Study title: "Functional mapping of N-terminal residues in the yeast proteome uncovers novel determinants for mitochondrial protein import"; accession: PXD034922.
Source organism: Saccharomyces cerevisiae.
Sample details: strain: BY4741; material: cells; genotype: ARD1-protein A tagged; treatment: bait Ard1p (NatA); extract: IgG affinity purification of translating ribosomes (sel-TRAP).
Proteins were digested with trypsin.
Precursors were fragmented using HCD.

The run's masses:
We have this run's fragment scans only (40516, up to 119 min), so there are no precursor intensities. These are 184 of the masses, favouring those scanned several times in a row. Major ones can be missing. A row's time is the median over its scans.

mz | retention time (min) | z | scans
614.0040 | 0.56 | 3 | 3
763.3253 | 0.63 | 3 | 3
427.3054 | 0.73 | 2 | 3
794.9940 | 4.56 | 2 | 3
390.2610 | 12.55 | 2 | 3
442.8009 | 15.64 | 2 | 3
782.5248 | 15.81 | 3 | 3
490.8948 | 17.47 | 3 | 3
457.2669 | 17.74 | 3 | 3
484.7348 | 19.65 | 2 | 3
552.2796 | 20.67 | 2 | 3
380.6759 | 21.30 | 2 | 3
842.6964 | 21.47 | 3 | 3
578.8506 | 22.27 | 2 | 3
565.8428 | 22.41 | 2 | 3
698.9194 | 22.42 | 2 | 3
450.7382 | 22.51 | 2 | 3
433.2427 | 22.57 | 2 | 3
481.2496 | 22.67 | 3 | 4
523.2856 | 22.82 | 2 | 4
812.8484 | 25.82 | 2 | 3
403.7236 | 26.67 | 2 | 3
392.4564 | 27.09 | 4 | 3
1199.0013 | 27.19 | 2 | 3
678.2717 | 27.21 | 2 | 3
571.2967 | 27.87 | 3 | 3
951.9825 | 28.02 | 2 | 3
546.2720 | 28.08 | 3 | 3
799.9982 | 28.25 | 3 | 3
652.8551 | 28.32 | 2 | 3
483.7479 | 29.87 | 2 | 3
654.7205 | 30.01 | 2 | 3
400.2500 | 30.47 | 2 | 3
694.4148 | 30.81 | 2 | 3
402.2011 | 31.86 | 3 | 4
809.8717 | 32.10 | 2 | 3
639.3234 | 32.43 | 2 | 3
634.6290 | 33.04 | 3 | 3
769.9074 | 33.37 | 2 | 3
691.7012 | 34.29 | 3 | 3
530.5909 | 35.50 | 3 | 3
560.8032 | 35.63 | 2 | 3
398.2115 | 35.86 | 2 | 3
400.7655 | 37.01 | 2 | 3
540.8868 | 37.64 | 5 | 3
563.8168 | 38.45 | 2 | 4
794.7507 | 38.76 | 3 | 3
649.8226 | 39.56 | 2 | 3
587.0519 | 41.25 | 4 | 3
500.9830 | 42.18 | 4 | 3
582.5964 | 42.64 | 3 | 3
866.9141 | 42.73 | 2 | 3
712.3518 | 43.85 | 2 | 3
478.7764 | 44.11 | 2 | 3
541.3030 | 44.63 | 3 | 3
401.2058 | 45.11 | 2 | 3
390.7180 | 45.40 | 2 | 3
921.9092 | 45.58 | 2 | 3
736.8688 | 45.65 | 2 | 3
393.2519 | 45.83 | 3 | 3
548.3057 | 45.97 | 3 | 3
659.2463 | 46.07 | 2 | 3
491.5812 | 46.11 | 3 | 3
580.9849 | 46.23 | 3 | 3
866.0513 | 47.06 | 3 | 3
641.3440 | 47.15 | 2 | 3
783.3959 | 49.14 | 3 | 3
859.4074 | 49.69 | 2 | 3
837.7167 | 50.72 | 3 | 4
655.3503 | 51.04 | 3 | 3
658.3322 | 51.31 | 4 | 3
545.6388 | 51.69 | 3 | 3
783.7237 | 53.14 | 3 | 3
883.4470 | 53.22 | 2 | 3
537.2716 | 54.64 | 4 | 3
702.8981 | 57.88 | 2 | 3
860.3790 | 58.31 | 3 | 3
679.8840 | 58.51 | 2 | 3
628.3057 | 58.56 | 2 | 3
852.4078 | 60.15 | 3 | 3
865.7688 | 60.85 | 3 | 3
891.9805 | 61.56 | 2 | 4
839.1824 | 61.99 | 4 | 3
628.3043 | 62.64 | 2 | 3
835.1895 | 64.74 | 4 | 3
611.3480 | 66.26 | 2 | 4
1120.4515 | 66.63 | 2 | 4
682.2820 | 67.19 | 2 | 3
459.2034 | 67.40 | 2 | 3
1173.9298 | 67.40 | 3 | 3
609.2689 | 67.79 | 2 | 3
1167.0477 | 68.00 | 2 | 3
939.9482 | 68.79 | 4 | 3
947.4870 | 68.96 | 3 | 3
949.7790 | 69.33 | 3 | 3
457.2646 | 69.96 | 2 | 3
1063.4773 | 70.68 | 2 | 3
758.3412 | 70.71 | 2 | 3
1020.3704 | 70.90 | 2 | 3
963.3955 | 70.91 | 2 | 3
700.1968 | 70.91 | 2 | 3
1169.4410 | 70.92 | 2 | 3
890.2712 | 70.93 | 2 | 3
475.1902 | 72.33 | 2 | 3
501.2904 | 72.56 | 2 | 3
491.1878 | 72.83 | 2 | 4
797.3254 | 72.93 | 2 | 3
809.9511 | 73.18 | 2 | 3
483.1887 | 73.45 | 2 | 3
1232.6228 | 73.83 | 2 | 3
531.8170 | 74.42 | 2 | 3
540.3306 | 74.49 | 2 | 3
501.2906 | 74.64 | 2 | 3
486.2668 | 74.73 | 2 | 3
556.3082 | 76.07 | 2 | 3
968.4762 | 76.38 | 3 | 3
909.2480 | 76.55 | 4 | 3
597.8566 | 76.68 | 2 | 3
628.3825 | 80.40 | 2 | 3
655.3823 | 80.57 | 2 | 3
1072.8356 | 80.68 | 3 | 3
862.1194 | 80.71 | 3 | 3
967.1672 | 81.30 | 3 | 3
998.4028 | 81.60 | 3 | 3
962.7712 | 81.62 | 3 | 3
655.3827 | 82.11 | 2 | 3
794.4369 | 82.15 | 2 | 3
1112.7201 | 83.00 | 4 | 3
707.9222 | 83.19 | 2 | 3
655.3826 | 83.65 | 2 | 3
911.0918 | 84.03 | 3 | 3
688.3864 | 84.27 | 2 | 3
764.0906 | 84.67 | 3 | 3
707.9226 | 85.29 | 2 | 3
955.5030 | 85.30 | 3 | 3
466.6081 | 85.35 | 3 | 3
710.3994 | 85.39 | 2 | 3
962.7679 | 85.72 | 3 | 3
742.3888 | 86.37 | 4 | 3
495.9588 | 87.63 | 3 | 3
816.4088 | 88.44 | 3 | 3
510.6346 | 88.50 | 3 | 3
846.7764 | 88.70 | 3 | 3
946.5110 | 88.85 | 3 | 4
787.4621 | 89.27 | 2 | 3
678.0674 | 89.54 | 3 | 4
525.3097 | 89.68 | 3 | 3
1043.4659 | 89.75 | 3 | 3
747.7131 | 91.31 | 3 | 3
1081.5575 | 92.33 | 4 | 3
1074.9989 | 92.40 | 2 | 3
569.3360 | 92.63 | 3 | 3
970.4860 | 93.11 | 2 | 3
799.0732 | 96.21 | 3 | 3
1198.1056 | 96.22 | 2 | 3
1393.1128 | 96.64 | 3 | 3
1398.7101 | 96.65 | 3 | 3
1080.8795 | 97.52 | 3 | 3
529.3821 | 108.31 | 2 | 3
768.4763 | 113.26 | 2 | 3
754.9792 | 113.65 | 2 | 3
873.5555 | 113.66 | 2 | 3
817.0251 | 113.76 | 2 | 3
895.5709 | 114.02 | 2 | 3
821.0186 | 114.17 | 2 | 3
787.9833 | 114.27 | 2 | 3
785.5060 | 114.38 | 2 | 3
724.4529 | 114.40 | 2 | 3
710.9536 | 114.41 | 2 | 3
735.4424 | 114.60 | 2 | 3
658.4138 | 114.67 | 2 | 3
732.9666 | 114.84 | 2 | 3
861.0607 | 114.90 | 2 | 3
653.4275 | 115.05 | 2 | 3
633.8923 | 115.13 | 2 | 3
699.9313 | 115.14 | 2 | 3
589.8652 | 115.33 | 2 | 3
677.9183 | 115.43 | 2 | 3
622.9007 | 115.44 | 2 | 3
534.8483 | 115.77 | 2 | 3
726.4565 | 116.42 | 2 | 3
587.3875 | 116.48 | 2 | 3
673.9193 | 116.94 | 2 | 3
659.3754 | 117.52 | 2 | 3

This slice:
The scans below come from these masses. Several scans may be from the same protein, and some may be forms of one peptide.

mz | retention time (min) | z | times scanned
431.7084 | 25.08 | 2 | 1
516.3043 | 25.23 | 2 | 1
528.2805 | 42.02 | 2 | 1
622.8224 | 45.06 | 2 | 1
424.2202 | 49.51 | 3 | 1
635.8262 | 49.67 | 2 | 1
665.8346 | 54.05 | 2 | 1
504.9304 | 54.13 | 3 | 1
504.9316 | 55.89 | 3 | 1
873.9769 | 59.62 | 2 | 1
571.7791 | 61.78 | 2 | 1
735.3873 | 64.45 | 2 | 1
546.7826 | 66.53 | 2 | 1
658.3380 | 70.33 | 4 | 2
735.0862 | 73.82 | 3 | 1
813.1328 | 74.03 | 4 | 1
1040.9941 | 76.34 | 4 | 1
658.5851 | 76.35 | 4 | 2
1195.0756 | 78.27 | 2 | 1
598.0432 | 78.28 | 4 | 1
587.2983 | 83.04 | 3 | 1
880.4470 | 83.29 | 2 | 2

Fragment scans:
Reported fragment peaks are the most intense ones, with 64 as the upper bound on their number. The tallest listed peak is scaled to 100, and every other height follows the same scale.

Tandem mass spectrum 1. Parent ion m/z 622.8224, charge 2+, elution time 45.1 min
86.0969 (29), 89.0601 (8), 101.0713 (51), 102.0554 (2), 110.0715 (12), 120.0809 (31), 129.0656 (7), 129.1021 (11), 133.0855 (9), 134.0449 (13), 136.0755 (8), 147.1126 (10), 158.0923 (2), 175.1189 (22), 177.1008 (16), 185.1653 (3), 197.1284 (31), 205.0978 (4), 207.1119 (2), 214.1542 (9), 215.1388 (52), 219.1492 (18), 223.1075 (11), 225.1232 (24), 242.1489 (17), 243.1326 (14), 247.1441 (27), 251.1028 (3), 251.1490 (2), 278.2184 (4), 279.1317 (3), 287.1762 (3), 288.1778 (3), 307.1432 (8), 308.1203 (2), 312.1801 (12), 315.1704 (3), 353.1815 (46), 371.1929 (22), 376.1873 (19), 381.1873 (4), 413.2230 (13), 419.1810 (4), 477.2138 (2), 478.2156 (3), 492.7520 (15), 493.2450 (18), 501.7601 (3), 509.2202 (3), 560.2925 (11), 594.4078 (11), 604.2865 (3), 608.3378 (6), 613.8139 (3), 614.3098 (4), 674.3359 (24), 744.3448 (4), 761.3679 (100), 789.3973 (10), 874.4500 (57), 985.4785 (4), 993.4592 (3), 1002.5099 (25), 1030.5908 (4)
Best hit: ELQISNFTHR (99%)
From: N-terminal acetyltransferase A complex catalytic subunit ARD1 (ARD1, P07347)
Peak identities:
761.3679 y6
874.4500 y7
215.1388 a2
101.0713 immonium Q
353.1815 b3-H2O
120.0809 immonium F
86.0969 immonium L/I
1002.5099 y8
225.1232 b2-H2O
674.3359 y5
371.1929 b3
175.1189 y1
493.2450 y8-NH3^2+
242.1489 internal LQ
492.7520 y8-H2O^2+
243.1326 b2
413.2230 y3
110.0715 immonium H
312.1801 y2
560.2925 y4
214.1542 internal LQ-CO
381.1873 y6^2+
614.3098 precursor-NH3^2+
985.4785 y8-NH3
744.3448 y6-NH3
501.7601 y8^2+
613.8139 precursor-H2O^2+
158.0923 y1-NH3
102.0554 a1

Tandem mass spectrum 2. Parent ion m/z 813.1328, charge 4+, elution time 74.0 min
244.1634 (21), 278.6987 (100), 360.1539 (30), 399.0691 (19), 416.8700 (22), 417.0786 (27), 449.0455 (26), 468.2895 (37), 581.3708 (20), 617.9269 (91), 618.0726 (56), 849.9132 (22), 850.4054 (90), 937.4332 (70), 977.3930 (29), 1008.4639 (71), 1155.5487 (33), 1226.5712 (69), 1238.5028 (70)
Best hit: YEHVEFGDFNVLTPDFIAFASPQEDHPK (90%)
From: Tyrosine-protein phosphatase CDC14 (CDC14, Q00684)
Peak identities:
850.4054 y7
1008.4639 y9
1238.5028 b10
937.4332 y8
1226.5712 y11
1155.5487 y10
360.1539 internal PDF
977.3930 b8
849.9132 y15^2+
244.1634 y2

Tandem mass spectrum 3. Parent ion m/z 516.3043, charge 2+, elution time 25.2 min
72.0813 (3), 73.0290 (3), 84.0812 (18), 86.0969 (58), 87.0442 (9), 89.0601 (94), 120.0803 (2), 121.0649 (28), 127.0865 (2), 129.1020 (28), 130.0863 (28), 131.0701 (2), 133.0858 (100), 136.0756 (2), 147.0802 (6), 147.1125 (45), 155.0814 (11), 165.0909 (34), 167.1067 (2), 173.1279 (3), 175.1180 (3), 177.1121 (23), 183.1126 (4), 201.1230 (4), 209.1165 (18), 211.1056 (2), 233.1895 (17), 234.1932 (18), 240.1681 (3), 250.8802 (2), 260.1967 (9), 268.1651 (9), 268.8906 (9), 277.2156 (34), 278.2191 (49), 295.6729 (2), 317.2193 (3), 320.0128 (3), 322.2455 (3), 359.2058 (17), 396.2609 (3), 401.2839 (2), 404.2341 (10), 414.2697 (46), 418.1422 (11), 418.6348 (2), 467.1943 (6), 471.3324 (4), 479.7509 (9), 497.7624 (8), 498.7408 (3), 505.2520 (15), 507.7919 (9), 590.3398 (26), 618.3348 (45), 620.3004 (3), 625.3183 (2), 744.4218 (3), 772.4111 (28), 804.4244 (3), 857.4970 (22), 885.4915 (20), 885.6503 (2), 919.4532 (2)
Best hit: RGQYIPGLK (99%)
From: Pyruvate dehydrogenase E1 component subunit alpha, mitochondrial (PDA1, P16387)
Peak identities:
86.0969 immonium L/I
414.2697 y4
618.3348 b5
147.1125 y1
130.0863 y1-NH3
129.1020 y1-H2O
772.4111 b7
590.3398 a5
857.4970 a8
885.4915 b8
84.0812 immonium K-NH3
505.2520 b4
268.1651 internal IPG
260.1967 y2
507.7919 precursor-NH3^2+
396.2609 y4-H2O
317.2193 y3
136.0756 immonium Y

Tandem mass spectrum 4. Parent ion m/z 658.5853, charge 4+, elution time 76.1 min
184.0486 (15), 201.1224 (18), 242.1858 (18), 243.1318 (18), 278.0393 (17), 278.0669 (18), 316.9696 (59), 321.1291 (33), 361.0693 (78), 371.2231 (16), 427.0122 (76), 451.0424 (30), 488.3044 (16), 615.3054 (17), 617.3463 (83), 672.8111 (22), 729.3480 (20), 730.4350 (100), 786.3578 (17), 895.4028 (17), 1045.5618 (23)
Best hit: LKEN[+0.9840]EEKLEDDLESDLLEDIIK (80%)
From: N-terminal acetyltransferase A complex catalytic subunit ARD1 (ARD1, P07347), if the peptide is right
Peak identities:
730.4350 y6
617.3463 y5
1045.5618 y9
672.8111 b11^2+
729.3480 b12^2+
243.1318 internal LE
242.1858 b2
615.3054 b5
488.3044 y4
371.2231 b3

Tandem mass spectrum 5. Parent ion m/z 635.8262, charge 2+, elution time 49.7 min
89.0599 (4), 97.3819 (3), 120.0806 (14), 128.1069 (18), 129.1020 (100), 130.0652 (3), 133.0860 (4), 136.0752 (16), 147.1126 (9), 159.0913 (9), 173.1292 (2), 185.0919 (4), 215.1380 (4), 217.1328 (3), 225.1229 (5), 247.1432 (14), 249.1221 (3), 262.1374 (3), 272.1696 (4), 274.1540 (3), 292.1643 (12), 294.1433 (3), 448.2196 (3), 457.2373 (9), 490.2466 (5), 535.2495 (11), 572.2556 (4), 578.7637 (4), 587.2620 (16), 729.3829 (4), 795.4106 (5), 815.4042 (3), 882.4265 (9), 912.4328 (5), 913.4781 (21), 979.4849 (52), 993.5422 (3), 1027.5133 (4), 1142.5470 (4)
Best hit: KYPSLFSWDK (99%)
From: General negative regulator of transcription subunit 4 (MOT2, P34909)
Peak identities:
129.1020 y1-H2O
979.4849 y8
136.0752 immonium Y
120.0806 immonium F
292.1643 b2
535.2495 y4
147.1126 y1
159.0913 immonium W
882.4265 y7
490.2466 y8^2+
1142.5470 y9
262.1374 y2
274.1540 b2-H2O
448.2196 y3

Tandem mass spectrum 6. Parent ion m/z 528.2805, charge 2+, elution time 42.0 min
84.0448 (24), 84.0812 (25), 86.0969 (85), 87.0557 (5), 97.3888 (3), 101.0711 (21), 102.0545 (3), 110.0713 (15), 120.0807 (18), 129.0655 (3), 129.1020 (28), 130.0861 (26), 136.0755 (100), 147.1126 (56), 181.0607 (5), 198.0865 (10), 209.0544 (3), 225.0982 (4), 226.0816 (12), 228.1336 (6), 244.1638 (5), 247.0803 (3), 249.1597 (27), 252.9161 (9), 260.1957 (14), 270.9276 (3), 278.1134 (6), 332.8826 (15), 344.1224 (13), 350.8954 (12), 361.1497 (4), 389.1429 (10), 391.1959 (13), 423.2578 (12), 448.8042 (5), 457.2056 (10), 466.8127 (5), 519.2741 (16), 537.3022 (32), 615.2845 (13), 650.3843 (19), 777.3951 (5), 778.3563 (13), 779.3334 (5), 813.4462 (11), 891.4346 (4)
Best hit: QNYLNYIK (99%)
From: Low-affinity phosphate transporter PHO91 (PHO91, P27514)
Peak identities:
136.0755 immonium Y
86.0969 immonium L/I
147.1126 y1
537.3022 y4
129.1020 y1-H2O
130.0861 y1-NH3
84.0812 immonium K-NH3
84.0448 immonium Q-NH3
101.0711 a1
650.3843 y5
519.2741 precursor-H2O^2+
260.1957 y2
391.1959 internal NYL
615.2845 b5-H2O
226.0816 b2-NH3
423.2578 y3
813.4462 y6
389.1429 b3-NH3
278.1134 internal NY
228.1336 internal LN
87.0557 immonium N
779.3334 b6-NH3
225.0982 b2-H2O
891.4346 b7-H2O

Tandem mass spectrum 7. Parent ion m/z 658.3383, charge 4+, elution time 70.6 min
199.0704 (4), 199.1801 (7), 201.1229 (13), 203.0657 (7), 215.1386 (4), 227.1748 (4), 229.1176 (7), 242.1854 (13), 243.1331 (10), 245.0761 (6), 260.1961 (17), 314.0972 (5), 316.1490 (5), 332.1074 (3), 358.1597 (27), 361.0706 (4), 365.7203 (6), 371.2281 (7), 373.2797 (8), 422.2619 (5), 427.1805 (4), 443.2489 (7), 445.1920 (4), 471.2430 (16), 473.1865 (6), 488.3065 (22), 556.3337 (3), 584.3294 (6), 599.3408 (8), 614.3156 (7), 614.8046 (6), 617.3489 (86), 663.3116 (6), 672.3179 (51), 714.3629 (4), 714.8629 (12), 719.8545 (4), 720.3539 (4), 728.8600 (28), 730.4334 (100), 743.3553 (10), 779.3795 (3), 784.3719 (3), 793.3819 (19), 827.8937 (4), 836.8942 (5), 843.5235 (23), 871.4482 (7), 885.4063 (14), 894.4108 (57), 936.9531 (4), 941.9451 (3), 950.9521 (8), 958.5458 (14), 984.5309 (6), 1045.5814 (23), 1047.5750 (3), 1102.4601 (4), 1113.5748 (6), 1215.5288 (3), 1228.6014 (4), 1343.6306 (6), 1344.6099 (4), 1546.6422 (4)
Best hit: LKENEEKLEDDLESDLLEDIIK (99%)
From: N-terminal acetyltransferase A complex catalytic subunit ARD1 (ARD1, P07347)
Peak identities:
730.4334 y6
617.3489 y5
894.4108 b15^2+
672.3179 b11^2+
728.8600 b12^2+
358.1597 internal LED
843.5235 y7
1045.5814 y9
488.3065 y4
793.3819 b13^2+
260.1961 y2
471.2430 internal DLLE
885.4063 b15-H2O^2+
958.5458 y8
242.1854 b2
201.1229 internal DL-CO
743.3553 b6
243.1331 internal LE
373.2797 y3
950.9521 b16^2+
599.3408 y5-H2O
614.3156 b5
229.1176 internal DL
203.0657 internal SD
199.1801 internal LL-CO
871.4482 b7
371.2281 b3
984.5309 b8
245.0761 internal ED
614.8046 b10^2+
473.1865 internal LEDD
365.7203 y6^2+
663.3116 b11-H2O^2+
1113.5748 b9
1343.6306 b11
316.1490 internal SDL
422.2619 y7^2+
836.8942 b14^2+
314.0972 internal ESD-H2O
215.1386 internal LE-CO
1228.6014 b10
720.3539 b12-NH3^2+
719.8545 b12-H2O^2+
227.1748 internal LL
827.8937 b14-H2O^2+
445.1920 internal DLES
941.9451 b16-H2O^2+
332.1074 internal ESD
784.3719 b13-H2O^2+

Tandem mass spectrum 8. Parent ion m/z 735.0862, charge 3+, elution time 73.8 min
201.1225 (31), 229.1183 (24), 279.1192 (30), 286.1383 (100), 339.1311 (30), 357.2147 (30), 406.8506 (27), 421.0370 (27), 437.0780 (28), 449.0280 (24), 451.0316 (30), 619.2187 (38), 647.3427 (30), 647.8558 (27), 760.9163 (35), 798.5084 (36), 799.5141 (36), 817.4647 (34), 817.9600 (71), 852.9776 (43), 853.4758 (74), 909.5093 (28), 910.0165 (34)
Best hit: LGDVIAILNPEVLPWRPSGR isolated at M+1 (90%)
From: Minichromosome maintenance protein 10 (MCM10, P32354)
Peak identities:
286.1383 b3
853.4758 y15^2+ 13C
817.9600 y14^2+ 13C
852.9776 y15^2+
760.9163 y13^2+
817.4647 y14^2+

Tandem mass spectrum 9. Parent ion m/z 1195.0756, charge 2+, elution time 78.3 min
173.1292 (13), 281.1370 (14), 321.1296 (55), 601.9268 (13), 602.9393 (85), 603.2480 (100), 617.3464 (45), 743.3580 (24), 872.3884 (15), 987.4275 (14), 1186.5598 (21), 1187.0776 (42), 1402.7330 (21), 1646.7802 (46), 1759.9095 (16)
Against scan 7, this peptide measures about 241.19 Da lighter. Recurring here: scan 7's y5. Moved by the same mass: that scan's b8 to 743.3580 (b6 here), b9 to 872.3884 (b7 here), b10 to 987.4275 (b8 here).
Best hit: ENEEKLEDDLESDLLEDIIK (90%)
From: N-terminal acetyltransferase A complex catalytic subunit ARD1 (ARD1, P07347)
Peak identities:
1646.7802 y14
617.3464 y5
743.3580 b6
1186.5598 precursor-NH3^2+
1402.7330 y12
1759.9095 y15
872.3884 b7
987.4275 b8

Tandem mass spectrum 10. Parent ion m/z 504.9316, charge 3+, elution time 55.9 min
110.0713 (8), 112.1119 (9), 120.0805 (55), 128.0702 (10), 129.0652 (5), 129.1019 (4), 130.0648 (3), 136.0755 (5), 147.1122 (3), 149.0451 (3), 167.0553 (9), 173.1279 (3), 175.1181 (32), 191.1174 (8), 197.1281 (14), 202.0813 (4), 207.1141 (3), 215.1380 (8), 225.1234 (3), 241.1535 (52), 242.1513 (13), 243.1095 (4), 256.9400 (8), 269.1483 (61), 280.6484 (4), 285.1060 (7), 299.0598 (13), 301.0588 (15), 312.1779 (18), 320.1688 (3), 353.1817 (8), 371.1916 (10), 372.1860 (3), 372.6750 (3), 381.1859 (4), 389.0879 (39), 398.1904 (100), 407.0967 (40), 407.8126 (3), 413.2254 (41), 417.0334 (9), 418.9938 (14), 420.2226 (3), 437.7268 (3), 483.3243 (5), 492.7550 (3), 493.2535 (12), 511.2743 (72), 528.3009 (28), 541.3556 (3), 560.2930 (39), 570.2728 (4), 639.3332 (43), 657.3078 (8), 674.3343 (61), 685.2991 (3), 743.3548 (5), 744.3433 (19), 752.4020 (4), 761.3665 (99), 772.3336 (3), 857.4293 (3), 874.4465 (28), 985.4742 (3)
Relative to scan 1, this peptide measures about 268.14 Da heavier. Recurring here: that scan's y1, y2, y3, y4, y5, y6, y6^2+ and y7. Shifted by that mass: scan 1's b2 to 511.2743 (b4 here), b3 to 639.3332 (b5 here).
Best hit: [+26.0157]-LEELQISNFTHR (90%)
From: N-terminal acetyltransferase A complex catalytic subunit ARD1 (ARD1, P07347)
Peak identities:
398.1904 b3
761.3665 y6
511.2743 b4
269.1483 b2
674.3343 y5
120.0805 immonium F
241.1535 a2
639.3332 b5
413.2254 y3
560.2930 y4
175.1181 y1
874.4465 y7
744.3433 y6-NH3
312.1779 y2
242.1513 internal LQ
371.1916 internal ELQ
112.1119 a1
353.1817 internal ELQ-H2O
110.0713 immonium H
657.3078 y5-NH3
743.3548 y6-H2O
381.1859 y6^2+
202.0813 internal SN
280.6484 y4^2+
857.4293 y7-NH3
372.1860 y6-H2O^2+
372.6750 y6-NH3^2+
985.4742 y8-NH3
437.7268 y7^2+
207.1141 y3^2+
492.7550 y8-H2O^2+

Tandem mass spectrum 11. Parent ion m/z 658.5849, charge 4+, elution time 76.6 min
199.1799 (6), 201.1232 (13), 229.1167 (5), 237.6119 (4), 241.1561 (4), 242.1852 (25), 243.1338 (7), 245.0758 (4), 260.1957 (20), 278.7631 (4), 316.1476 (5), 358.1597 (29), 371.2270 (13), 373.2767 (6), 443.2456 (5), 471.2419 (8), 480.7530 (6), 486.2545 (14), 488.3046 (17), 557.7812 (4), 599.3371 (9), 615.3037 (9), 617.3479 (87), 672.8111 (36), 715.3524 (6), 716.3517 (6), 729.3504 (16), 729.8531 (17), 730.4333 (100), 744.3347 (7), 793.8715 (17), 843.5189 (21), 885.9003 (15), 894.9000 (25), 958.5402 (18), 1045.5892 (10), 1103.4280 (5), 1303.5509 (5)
Compared with scan 7, the neutral mass is about 0.99 Da heavier. Recurring here: that scan's b3, y2, y3, y4, y5, y6, y7 and y8. Shifted by that mass, divided by the ion's charge: scan 7's b5 to 615.3037, b6 to 744.3347, b11^2+ to 672.8111, b12^2+ to 729.3504, b13^2+ to 793.8715.
Best hit: LKEN[+0.9840]EEKLEDDLESDLLEDIIK (98%)
From: N-terminal acetyltransferase A complex catalytic subunit ARD1 (ARD1, P07347)
Peak identities:
730.4333 y6
617.3479 y5
672.8111 b11^2+
358.1597 internal LED
894.9000 b15^2+
242.1852 b2
843.5189 y7
260.1957 y2
958.5402 y8
729.8531 b12^2+ 13C
793.8715 b13^2+
488.3046 y4
729.3504 b12^2+
885.9003 b15-H2O^2+
486.2545 b4
371.2270 b3
201.1232 internal DL-CO
615.3037 b5
599.3371 y5-H2O
471.2419 internal DLLE
243.1338 internal LE
744.3347 b6
373.2767 y3
316.1476 internal SDL
229.1167 internal DL
557.7812 b9^2+
245.0758 internal EN[+0.9840]

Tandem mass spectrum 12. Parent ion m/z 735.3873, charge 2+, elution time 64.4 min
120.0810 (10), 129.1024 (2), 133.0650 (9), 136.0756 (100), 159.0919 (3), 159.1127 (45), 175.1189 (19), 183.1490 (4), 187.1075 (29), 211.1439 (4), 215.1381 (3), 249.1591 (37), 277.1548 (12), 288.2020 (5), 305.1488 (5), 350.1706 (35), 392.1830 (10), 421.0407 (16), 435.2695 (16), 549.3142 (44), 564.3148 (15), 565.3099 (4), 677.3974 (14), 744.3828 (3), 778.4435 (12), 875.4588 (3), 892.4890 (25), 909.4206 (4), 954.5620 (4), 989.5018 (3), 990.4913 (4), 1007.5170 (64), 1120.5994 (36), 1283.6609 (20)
Best hit: SVYLDNTIEFLR (99%)
From: Tyrosine-protein phosphatase CDC14 (CDC14, Q00684)
Peak identities:
136.0756 immonium Y
1007.5170 y8
159.1127 a2
249.1591 internal YL-CO
1120.5994 y9
350.1706 b3
187.1075 b2
892.4890 y7
1283.6609 y10
175.1189 y1
435.2695 y3
564.3148 y4
677.3974 y5
277.1548 internal YL
778.4435 y6
120.0810 immonium F
392.1830 internal YLD
288.2020 y2
990.4913 y8-NH3
989.5018 y8-H2O
875.4588 y7-NH3
215.1381 internal TI

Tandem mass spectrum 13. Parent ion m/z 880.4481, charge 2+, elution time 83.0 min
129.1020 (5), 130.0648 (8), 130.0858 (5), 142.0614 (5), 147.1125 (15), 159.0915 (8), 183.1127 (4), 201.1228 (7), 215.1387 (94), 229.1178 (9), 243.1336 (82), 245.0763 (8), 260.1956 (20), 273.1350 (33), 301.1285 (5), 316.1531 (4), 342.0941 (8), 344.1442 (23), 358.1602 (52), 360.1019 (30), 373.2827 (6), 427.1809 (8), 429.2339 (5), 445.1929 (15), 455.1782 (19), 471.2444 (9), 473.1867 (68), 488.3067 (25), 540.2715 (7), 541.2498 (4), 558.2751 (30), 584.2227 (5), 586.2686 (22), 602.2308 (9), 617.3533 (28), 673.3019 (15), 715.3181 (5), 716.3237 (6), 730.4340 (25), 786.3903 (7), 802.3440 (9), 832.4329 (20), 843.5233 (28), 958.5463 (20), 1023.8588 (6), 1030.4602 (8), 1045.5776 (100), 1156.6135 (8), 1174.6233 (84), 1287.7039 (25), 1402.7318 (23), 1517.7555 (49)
Compared with scan 9, the neutral mass is about 629.25 Da lighter. Recurring here: scan 9's y5 and y12. Shifted by that mass: that scan's b7 to 243.1336 (b2 here).
Best hit: LEDDLESDLLEDIIK (99%)
From: N-terminal acetyltransferase A complex catalytic subunit ARD1 (ARD1, P07347)
Peak identities:
1045.5776 y9
215.1387 a2
1174.6233 y10
243.1336 b2
473.1867 b4
358.1602 b3
1517.7555 y13
360.1019 internal EDD
558.2751 a5
843.5233 y7
617.3533 y5
1287.7039 y11
730.4340 y6
488.3067 y4
344.1442 internal DDL
1402.7318 y12
586.2686 b5
958.5463 y8
260.1956 y2
455.1782 b4-H2O
445.1929 a4
147.1125 y1
802.3440 b7
229.1178 internal DL
471.2444 internal DLLE
342.0941 internal EDD-H2O
1030.4602 b9
1156.6135 y10-H2O
245.0763 internal ED
201.1228 internal DL-CO
373.2827 y3
129.1020 y1-H2O
130.0858 y1-NH3
429.2339 internal SDLL
715.3181 b6

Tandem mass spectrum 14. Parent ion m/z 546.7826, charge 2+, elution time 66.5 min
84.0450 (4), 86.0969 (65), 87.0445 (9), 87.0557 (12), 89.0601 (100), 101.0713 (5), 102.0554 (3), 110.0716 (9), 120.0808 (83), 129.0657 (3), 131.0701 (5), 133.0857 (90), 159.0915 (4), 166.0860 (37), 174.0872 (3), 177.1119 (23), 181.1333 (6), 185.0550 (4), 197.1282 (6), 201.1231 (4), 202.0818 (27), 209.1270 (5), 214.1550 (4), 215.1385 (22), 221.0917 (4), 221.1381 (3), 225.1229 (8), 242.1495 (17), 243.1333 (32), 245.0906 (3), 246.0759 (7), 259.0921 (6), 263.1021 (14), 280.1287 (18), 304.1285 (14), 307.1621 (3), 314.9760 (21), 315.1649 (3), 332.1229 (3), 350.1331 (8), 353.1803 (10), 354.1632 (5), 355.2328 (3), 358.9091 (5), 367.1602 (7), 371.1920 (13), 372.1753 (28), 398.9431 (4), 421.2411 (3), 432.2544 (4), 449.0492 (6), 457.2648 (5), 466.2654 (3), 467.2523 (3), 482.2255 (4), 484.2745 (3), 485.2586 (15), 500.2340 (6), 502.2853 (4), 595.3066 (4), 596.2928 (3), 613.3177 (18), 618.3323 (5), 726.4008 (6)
Best hit: LEELQISNF (99%)
From: N-terminal acetyltransferase A complex catalytic subunit ARD1 (ARD1, P07347)
Peak identities:
120.0808 immonium F
86.0969 immonium L/I
166.0860 y1
243.1333 b2
372.1753 b3
202.0818 internal SN
215.1385 a2
613.3177 b5
280.1287 y2
242.1495 internal LQ
485.2586 b4
263.1021 y2-NH3
371.1920 internal ELQ
87.0557 immonium N
353.1803 internal ELQ-H2O
350.1331 y3-NH3
225.1229 b2-H2O
367.1602 y3
259.0921 internal EE
500.2340 internal EELQ
726.4008 b6
354.1632 b3-H2O
457.2648 a4
101.0713 immonium Q
214.1550 internal LQ-CO
84.0450 immonium E-H2O
595.3066 b5-H2O
201.1231 internal IS
484.2745 internal ELQI
596.2928 b5-NH3
355.2328 internal LQI
102.0554 immonium E
467.2523 b4-H2O
315.1649 internal ISN
174.0872 internal SN-CO

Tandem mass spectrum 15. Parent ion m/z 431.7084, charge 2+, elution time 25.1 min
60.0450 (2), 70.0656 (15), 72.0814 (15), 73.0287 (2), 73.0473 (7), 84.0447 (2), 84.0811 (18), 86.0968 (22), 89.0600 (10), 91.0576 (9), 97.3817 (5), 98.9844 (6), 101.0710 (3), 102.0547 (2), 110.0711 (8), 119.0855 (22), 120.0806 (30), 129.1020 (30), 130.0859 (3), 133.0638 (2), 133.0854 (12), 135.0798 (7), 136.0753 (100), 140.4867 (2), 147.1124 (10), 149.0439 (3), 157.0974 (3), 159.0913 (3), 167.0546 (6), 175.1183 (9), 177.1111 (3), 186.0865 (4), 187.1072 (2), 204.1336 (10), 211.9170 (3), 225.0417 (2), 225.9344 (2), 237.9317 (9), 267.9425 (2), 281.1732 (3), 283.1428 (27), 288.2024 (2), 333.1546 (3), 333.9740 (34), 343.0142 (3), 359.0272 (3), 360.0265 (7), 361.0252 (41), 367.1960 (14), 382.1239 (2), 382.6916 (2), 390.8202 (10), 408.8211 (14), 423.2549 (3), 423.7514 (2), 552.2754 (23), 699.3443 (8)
Best hit: YFGQYGK (98%)
From: General negative regulator of transcription subunit 4 (MOT2, P34909)
Peak identities:
136.0753 immonium Y
129.1020 y1-H2O
120.0806 immonium F
283.1428 a2
552.2754 y5
84.0811 immonium K-NH3
367.1960 y3
204.1336 y2
147.1124 y1
699.3443 y6
130.0859 y1-NH3
333.1546 internal FGQ
101.0710 immonium Q
187.1072 y2-NH3
84.0447 immonium Q-NH3

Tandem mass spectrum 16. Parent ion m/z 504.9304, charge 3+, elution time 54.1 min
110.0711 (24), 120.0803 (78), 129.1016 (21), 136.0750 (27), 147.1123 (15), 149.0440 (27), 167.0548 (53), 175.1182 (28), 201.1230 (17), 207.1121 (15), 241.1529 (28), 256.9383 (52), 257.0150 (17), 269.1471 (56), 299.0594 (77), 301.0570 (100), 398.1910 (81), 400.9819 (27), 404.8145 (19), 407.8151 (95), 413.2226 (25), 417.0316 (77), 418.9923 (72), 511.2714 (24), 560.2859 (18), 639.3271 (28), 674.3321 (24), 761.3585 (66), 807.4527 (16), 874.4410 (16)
The same precursor as scan 10, but 2 min earlier. Shared peaks include that scan's b5, y1, y3, y3^2+, y4, y5, y6 and y7.
Best hit: [+26.0157]-LEELQISNFTHR (90%)
From: N-terminal acetyltransferase A complex catalytic subunit ARD1 (ARD1, P07347)
Peak identities:
398.1910 b3
120.0803 immonium F
761.3585 y6
269.1471 b2
639.3271 b5
241.1529 a2
175.1182 y1
413.2226 y3
511.2714 b4
674.3321 y5
110.0711 immonium H
560.2859 y4
201.1230 internal IS
874.4410 y7
207.1121 y3^2+

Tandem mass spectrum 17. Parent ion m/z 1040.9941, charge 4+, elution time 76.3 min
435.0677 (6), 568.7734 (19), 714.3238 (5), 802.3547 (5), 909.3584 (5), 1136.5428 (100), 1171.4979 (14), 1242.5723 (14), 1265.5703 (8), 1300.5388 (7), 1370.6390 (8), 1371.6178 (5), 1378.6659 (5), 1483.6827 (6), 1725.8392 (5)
Best hit: KAPEDIEGSDTVQIELPESSFESYMLEPPDLSYETSK (60%)
From: Pyruvate dehydrogenase E1 component subunit alpha, mitochondrial (PDA1, P16387), if the peptide is right
Peak identities:
1136.5428 y10
568.7734 y10^2+
1242.5723 b12
1265.5703 y11
1370.6390 b13
1725.8392 b16
1378.6659 y12
714.3238 y6

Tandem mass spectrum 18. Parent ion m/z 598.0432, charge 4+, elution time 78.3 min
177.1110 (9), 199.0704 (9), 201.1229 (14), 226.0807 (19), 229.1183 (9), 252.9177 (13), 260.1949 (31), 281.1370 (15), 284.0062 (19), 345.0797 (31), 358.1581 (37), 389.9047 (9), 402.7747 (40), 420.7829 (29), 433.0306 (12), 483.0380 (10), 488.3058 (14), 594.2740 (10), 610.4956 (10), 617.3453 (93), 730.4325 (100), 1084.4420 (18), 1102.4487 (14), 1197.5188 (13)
Against scan 7, this peptide measures about 241.18 Da lighter. Recurring here: that scan's y2, y4, y5 and y6. Shifted by that mass: that scan's b11 to 1102.4487 (b9 here).
Best hit: ENEEKLEDDLESDLLEDIIK (90%)
From: N-terminal acetyltransferase A complex catalytic subunit ARD1 (ARD1, P07347)
Peak identities:
730.4325 y6
617.3453 y5
358.1581 internal LED
260.1949 y2
226.0807 b2-H2O
1084.4420 b9-H2O
488.3058 y4
1102.4487 b9
201.1229 internal DL-CO
1197.5188 b10-H2O
229.1183 internal DL

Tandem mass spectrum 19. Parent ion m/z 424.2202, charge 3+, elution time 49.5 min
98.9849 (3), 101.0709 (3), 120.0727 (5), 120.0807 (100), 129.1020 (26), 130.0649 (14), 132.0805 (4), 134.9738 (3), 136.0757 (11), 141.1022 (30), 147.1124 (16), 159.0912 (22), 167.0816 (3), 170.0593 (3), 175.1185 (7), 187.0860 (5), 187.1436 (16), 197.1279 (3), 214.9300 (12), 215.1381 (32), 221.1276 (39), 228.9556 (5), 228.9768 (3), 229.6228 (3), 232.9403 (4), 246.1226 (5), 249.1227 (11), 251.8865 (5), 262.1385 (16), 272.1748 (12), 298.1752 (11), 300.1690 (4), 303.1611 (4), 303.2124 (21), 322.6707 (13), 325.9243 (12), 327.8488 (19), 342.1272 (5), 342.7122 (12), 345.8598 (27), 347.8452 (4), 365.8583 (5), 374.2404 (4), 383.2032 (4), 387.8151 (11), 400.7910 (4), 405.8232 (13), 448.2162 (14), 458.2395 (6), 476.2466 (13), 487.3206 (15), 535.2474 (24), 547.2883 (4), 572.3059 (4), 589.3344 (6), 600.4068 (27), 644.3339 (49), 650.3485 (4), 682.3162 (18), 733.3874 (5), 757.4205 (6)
The same neutral mass as scan 5, in a different charge state and at about the same time. Recurring here: scan 5's y1, y2, y3 and y4.
Best hit: KYPSLFSWDK (99%)
From: General negative regulator of transcription subunit 4 (MOT2, P34909)
Peak identities:
120.0807 immonium F
129.1020 y1-H2O
535.2474 y4
159.0912 immonium W
682.3162 y5
262.1385 y2
147.1124 y1
448.2162 y3
476.2466 b4
136.0757 immonium Y
298.1752 internal PSL
589.3344 b5
458.2395 b4-H2O
572.3059 b5-NH3
229.6228 b4-H2O^2+

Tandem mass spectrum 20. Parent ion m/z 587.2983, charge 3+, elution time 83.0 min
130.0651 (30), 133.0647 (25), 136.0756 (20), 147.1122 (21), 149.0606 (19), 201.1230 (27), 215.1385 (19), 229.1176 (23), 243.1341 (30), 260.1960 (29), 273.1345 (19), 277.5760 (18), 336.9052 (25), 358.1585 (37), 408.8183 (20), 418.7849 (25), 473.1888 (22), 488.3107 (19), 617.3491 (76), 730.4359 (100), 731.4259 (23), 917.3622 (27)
The same neutral mass as scan 13, at another charge and at about the same time. Recurring here: scan 13's b2, b3, b4, y1, y2, y4, y5 and y6.
Best hit: LEDDLESDLLEDIIK (99%)
From: N-terminal acetyltransferase A complex catalytic subunit ARD1 (ARD1, P07347)
Peak identities:
730.4359 y6
617.3491 y5
358.1585 b3
243.1341 b2
260.1960 y2
201.1230 internal DL-CO
917.3622 b8
229.1176 internal DL
473.1888 b4
147.1122 y1
215.1385 a2
488.3107 y4

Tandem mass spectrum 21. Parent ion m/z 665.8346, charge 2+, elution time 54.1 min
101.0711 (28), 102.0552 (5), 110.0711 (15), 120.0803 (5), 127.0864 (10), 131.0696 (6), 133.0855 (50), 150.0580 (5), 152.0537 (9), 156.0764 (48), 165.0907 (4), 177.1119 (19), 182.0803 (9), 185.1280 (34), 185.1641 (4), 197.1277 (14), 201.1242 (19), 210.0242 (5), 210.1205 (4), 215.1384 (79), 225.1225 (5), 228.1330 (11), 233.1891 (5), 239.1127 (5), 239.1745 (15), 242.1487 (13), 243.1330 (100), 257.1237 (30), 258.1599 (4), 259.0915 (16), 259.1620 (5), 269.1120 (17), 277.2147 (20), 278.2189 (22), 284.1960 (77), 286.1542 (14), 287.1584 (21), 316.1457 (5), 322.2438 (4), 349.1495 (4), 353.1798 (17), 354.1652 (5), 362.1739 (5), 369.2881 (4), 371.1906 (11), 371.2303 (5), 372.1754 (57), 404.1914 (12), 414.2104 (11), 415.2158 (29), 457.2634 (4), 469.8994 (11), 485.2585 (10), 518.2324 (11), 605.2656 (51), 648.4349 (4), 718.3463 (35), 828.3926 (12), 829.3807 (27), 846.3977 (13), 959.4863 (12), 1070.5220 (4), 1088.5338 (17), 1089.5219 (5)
Against scan 14, this peptide measures about 238.10 Da heavier. The peaks in common include that scan's b2, b3 and b4. Moved by the same mass: scan 14's y1 to 404.1914 (y3 here), y2 to 518.2324 (y4 here), y3 to 605.2656 (y5 here).
Best hit: LEELQISNFTH (99%)
From: N-terminal acetyltransferase A complex catalytic subunit ARD1 (ARD1, P07347)
Peak identities:
243.1330 b2
215.1384 a2
372.1754 b3
605.2656 y5
156.0764 y1
718.3463 y6
257.1237 y2
101.0711 immonium Q
829.3807 y7-NH3
201.1242 internal IS
353.1798 internal ELQ-H2O
1088.5338 y9
259.0915 internal EE
110.0711 immonium H
242.1487 internal LQ
404.1914 y3
959.4863 y8
828.3926 y7-H2O
518.2324 y4
371.1906 internal ELQ
485.2585 b4
354.1652 b3-H2O
102.0552 immonium E
225.1225 b2-H2O
239.1127 y2-H2O
120.0803 immonium F
1070.5220 y9-H2O
457.2634 a4
349.1495 internal SNF

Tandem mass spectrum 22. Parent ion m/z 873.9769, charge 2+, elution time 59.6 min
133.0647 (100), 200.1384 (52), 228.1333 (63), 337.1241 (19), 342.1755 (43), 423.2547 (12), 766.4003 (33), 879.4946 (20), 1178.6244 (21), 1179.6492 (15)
Best hit: NINVQDALLTNQLYK (90%)
From: Transcription regulatory protein SNF2 (SNF2, P22082)
Peak identities:
228.1333 b2
200.1384 a2
342.1755 b3
766.4003 y6
1178.6244 y10
879.4946 y7
423.2547 y3

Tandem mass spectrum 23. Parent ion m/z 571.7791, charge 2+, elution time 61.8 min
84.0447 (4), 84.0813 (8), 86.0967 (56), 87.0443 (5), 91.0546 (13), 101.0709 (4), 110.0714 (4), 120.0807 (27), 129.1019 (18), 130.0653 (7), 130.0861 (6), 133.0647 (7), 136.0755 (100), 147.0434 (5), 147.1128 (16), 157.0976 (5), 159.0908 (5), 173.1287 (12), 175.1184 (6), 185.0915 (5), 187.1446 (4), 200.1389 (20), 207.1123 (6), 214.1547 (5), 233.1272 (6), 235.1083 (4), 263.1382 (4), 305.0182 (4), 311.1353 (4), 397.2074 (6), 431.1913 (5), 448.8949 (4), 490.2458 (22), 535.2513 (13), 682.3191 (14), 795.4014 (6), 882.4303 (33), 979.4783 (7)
Relative to scan 5, this peptide measures about 128.09 Da lighter. Recurring here: scan 5's y1, y4, y7, y8 and y8^2+.
Best hit: YPSLFSWDK (99%)
From: General negative regulator of transcription subunit 4 (MOT2, P34909)
Peak identities:
136.0755 immonium Y
86.0967 immonium L/I
882.4303 y7
120.0807 immonium F
490.2458 y8^2+
129.1019 y1-H2O
147.1128 y1
682.3191 y5
535.2513 y4
84.0813 immonium K-NH3
979.4783 y8
233.1272 a2
795.4014 y6
207.1123 internal FS-CO
130.0861 y1-NH3
159.0908 immonium W
185.0915 internal PS
157.0976 internal PS-CO
431.1913 y3-NH3
235.1083 internal FS

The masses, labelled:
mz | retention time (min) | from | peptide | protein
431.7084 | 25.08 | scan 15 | YFGQYGK | MOT2
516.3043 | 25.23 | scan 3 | RGQYIPGLK | PDA1
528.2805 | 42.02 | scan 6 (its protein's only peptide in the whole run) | QNYLNYIK | PHO91 (rests on one peptide)
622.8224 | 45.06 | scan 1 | ELQISNFTHR | ARD1
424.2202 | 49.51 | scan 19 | KYPSLFSWDK | MOT2
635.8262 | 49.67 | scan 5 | KYPSLFSWDK | MOT2
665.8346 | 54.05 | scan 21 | LEELQISNFTH | ARD1
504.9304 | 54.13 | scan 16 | [+26.0157]-LEELQISNFTHR | ARD1
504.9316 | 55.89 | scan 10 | [+26.0157]-LEELQISNFTHR | ARD1
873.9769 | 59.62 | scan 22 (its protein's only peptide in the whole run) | NINVQDALLTNQLYK | SNF2 (rests on one peptide)
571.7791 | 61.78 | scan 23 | YPSLFSWDK | MOT2
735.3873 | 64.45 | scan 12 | SVYLDNTIEFLR | CDC14
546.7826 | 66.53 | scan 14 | LEELQISNF | ARD1
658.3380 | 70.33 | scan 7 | LKENEEKLEDDLESDLLEDIIK | ARD1
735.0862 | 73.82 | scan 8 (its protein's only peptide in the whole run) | LGDVIAILNPEVLPWRPSGR isolated at M+1 | MCM10 (rests on one peptide)
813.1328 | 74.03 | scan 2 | YEHVEFGDFNVLTPDFIAFASPQEDHPK | CDC14
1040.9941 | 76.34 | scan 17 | KAPEDIEGSDTVQIELPESSFESYMLEPPDLSYETSK (uncertain) | PDA1, if the peptide is right
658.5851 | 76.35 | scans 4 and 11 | LKEN[+0.9840]EEKLEDDLESDLLEDIIK | ARD1
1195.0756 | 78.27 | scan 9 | ENEEKLEDDLESDLLEDIIK | ARD1
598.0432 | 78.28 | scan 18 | ENEEKLEDDLESDLLEDIIK | ARD1
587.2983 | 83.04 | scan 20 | LEDDLESDLLEDIIK | ARD1
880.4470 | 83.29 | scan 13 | LEDDLESDLLEDIIK | ARD1

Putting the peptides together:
- Scans 1, 7, 9, 10, 11, 13, 14, 16, 18, 20 and 21: 7 peptides of N-terminal acetyltransferase A complex catalytic subunit ARD1 (ARD1, P07347). These scans cover residues 196-207 and 209-230 of its 238 residues. Scan 4 may belong here too.
- Scans 2 and 12: 2 peptides of Tyrosine-protein phosphatase CDC14 (CDC14, Q00684). These scans cover residues 4-15 and 170-197 of its 551 residues.
- Scans 5, 15, 19 and 23: 3 peptides of General negative regulator of transcription subunit 4 (MOT2, P34909). These scans cover residues 162-168 and 459-468 of its 587 residues.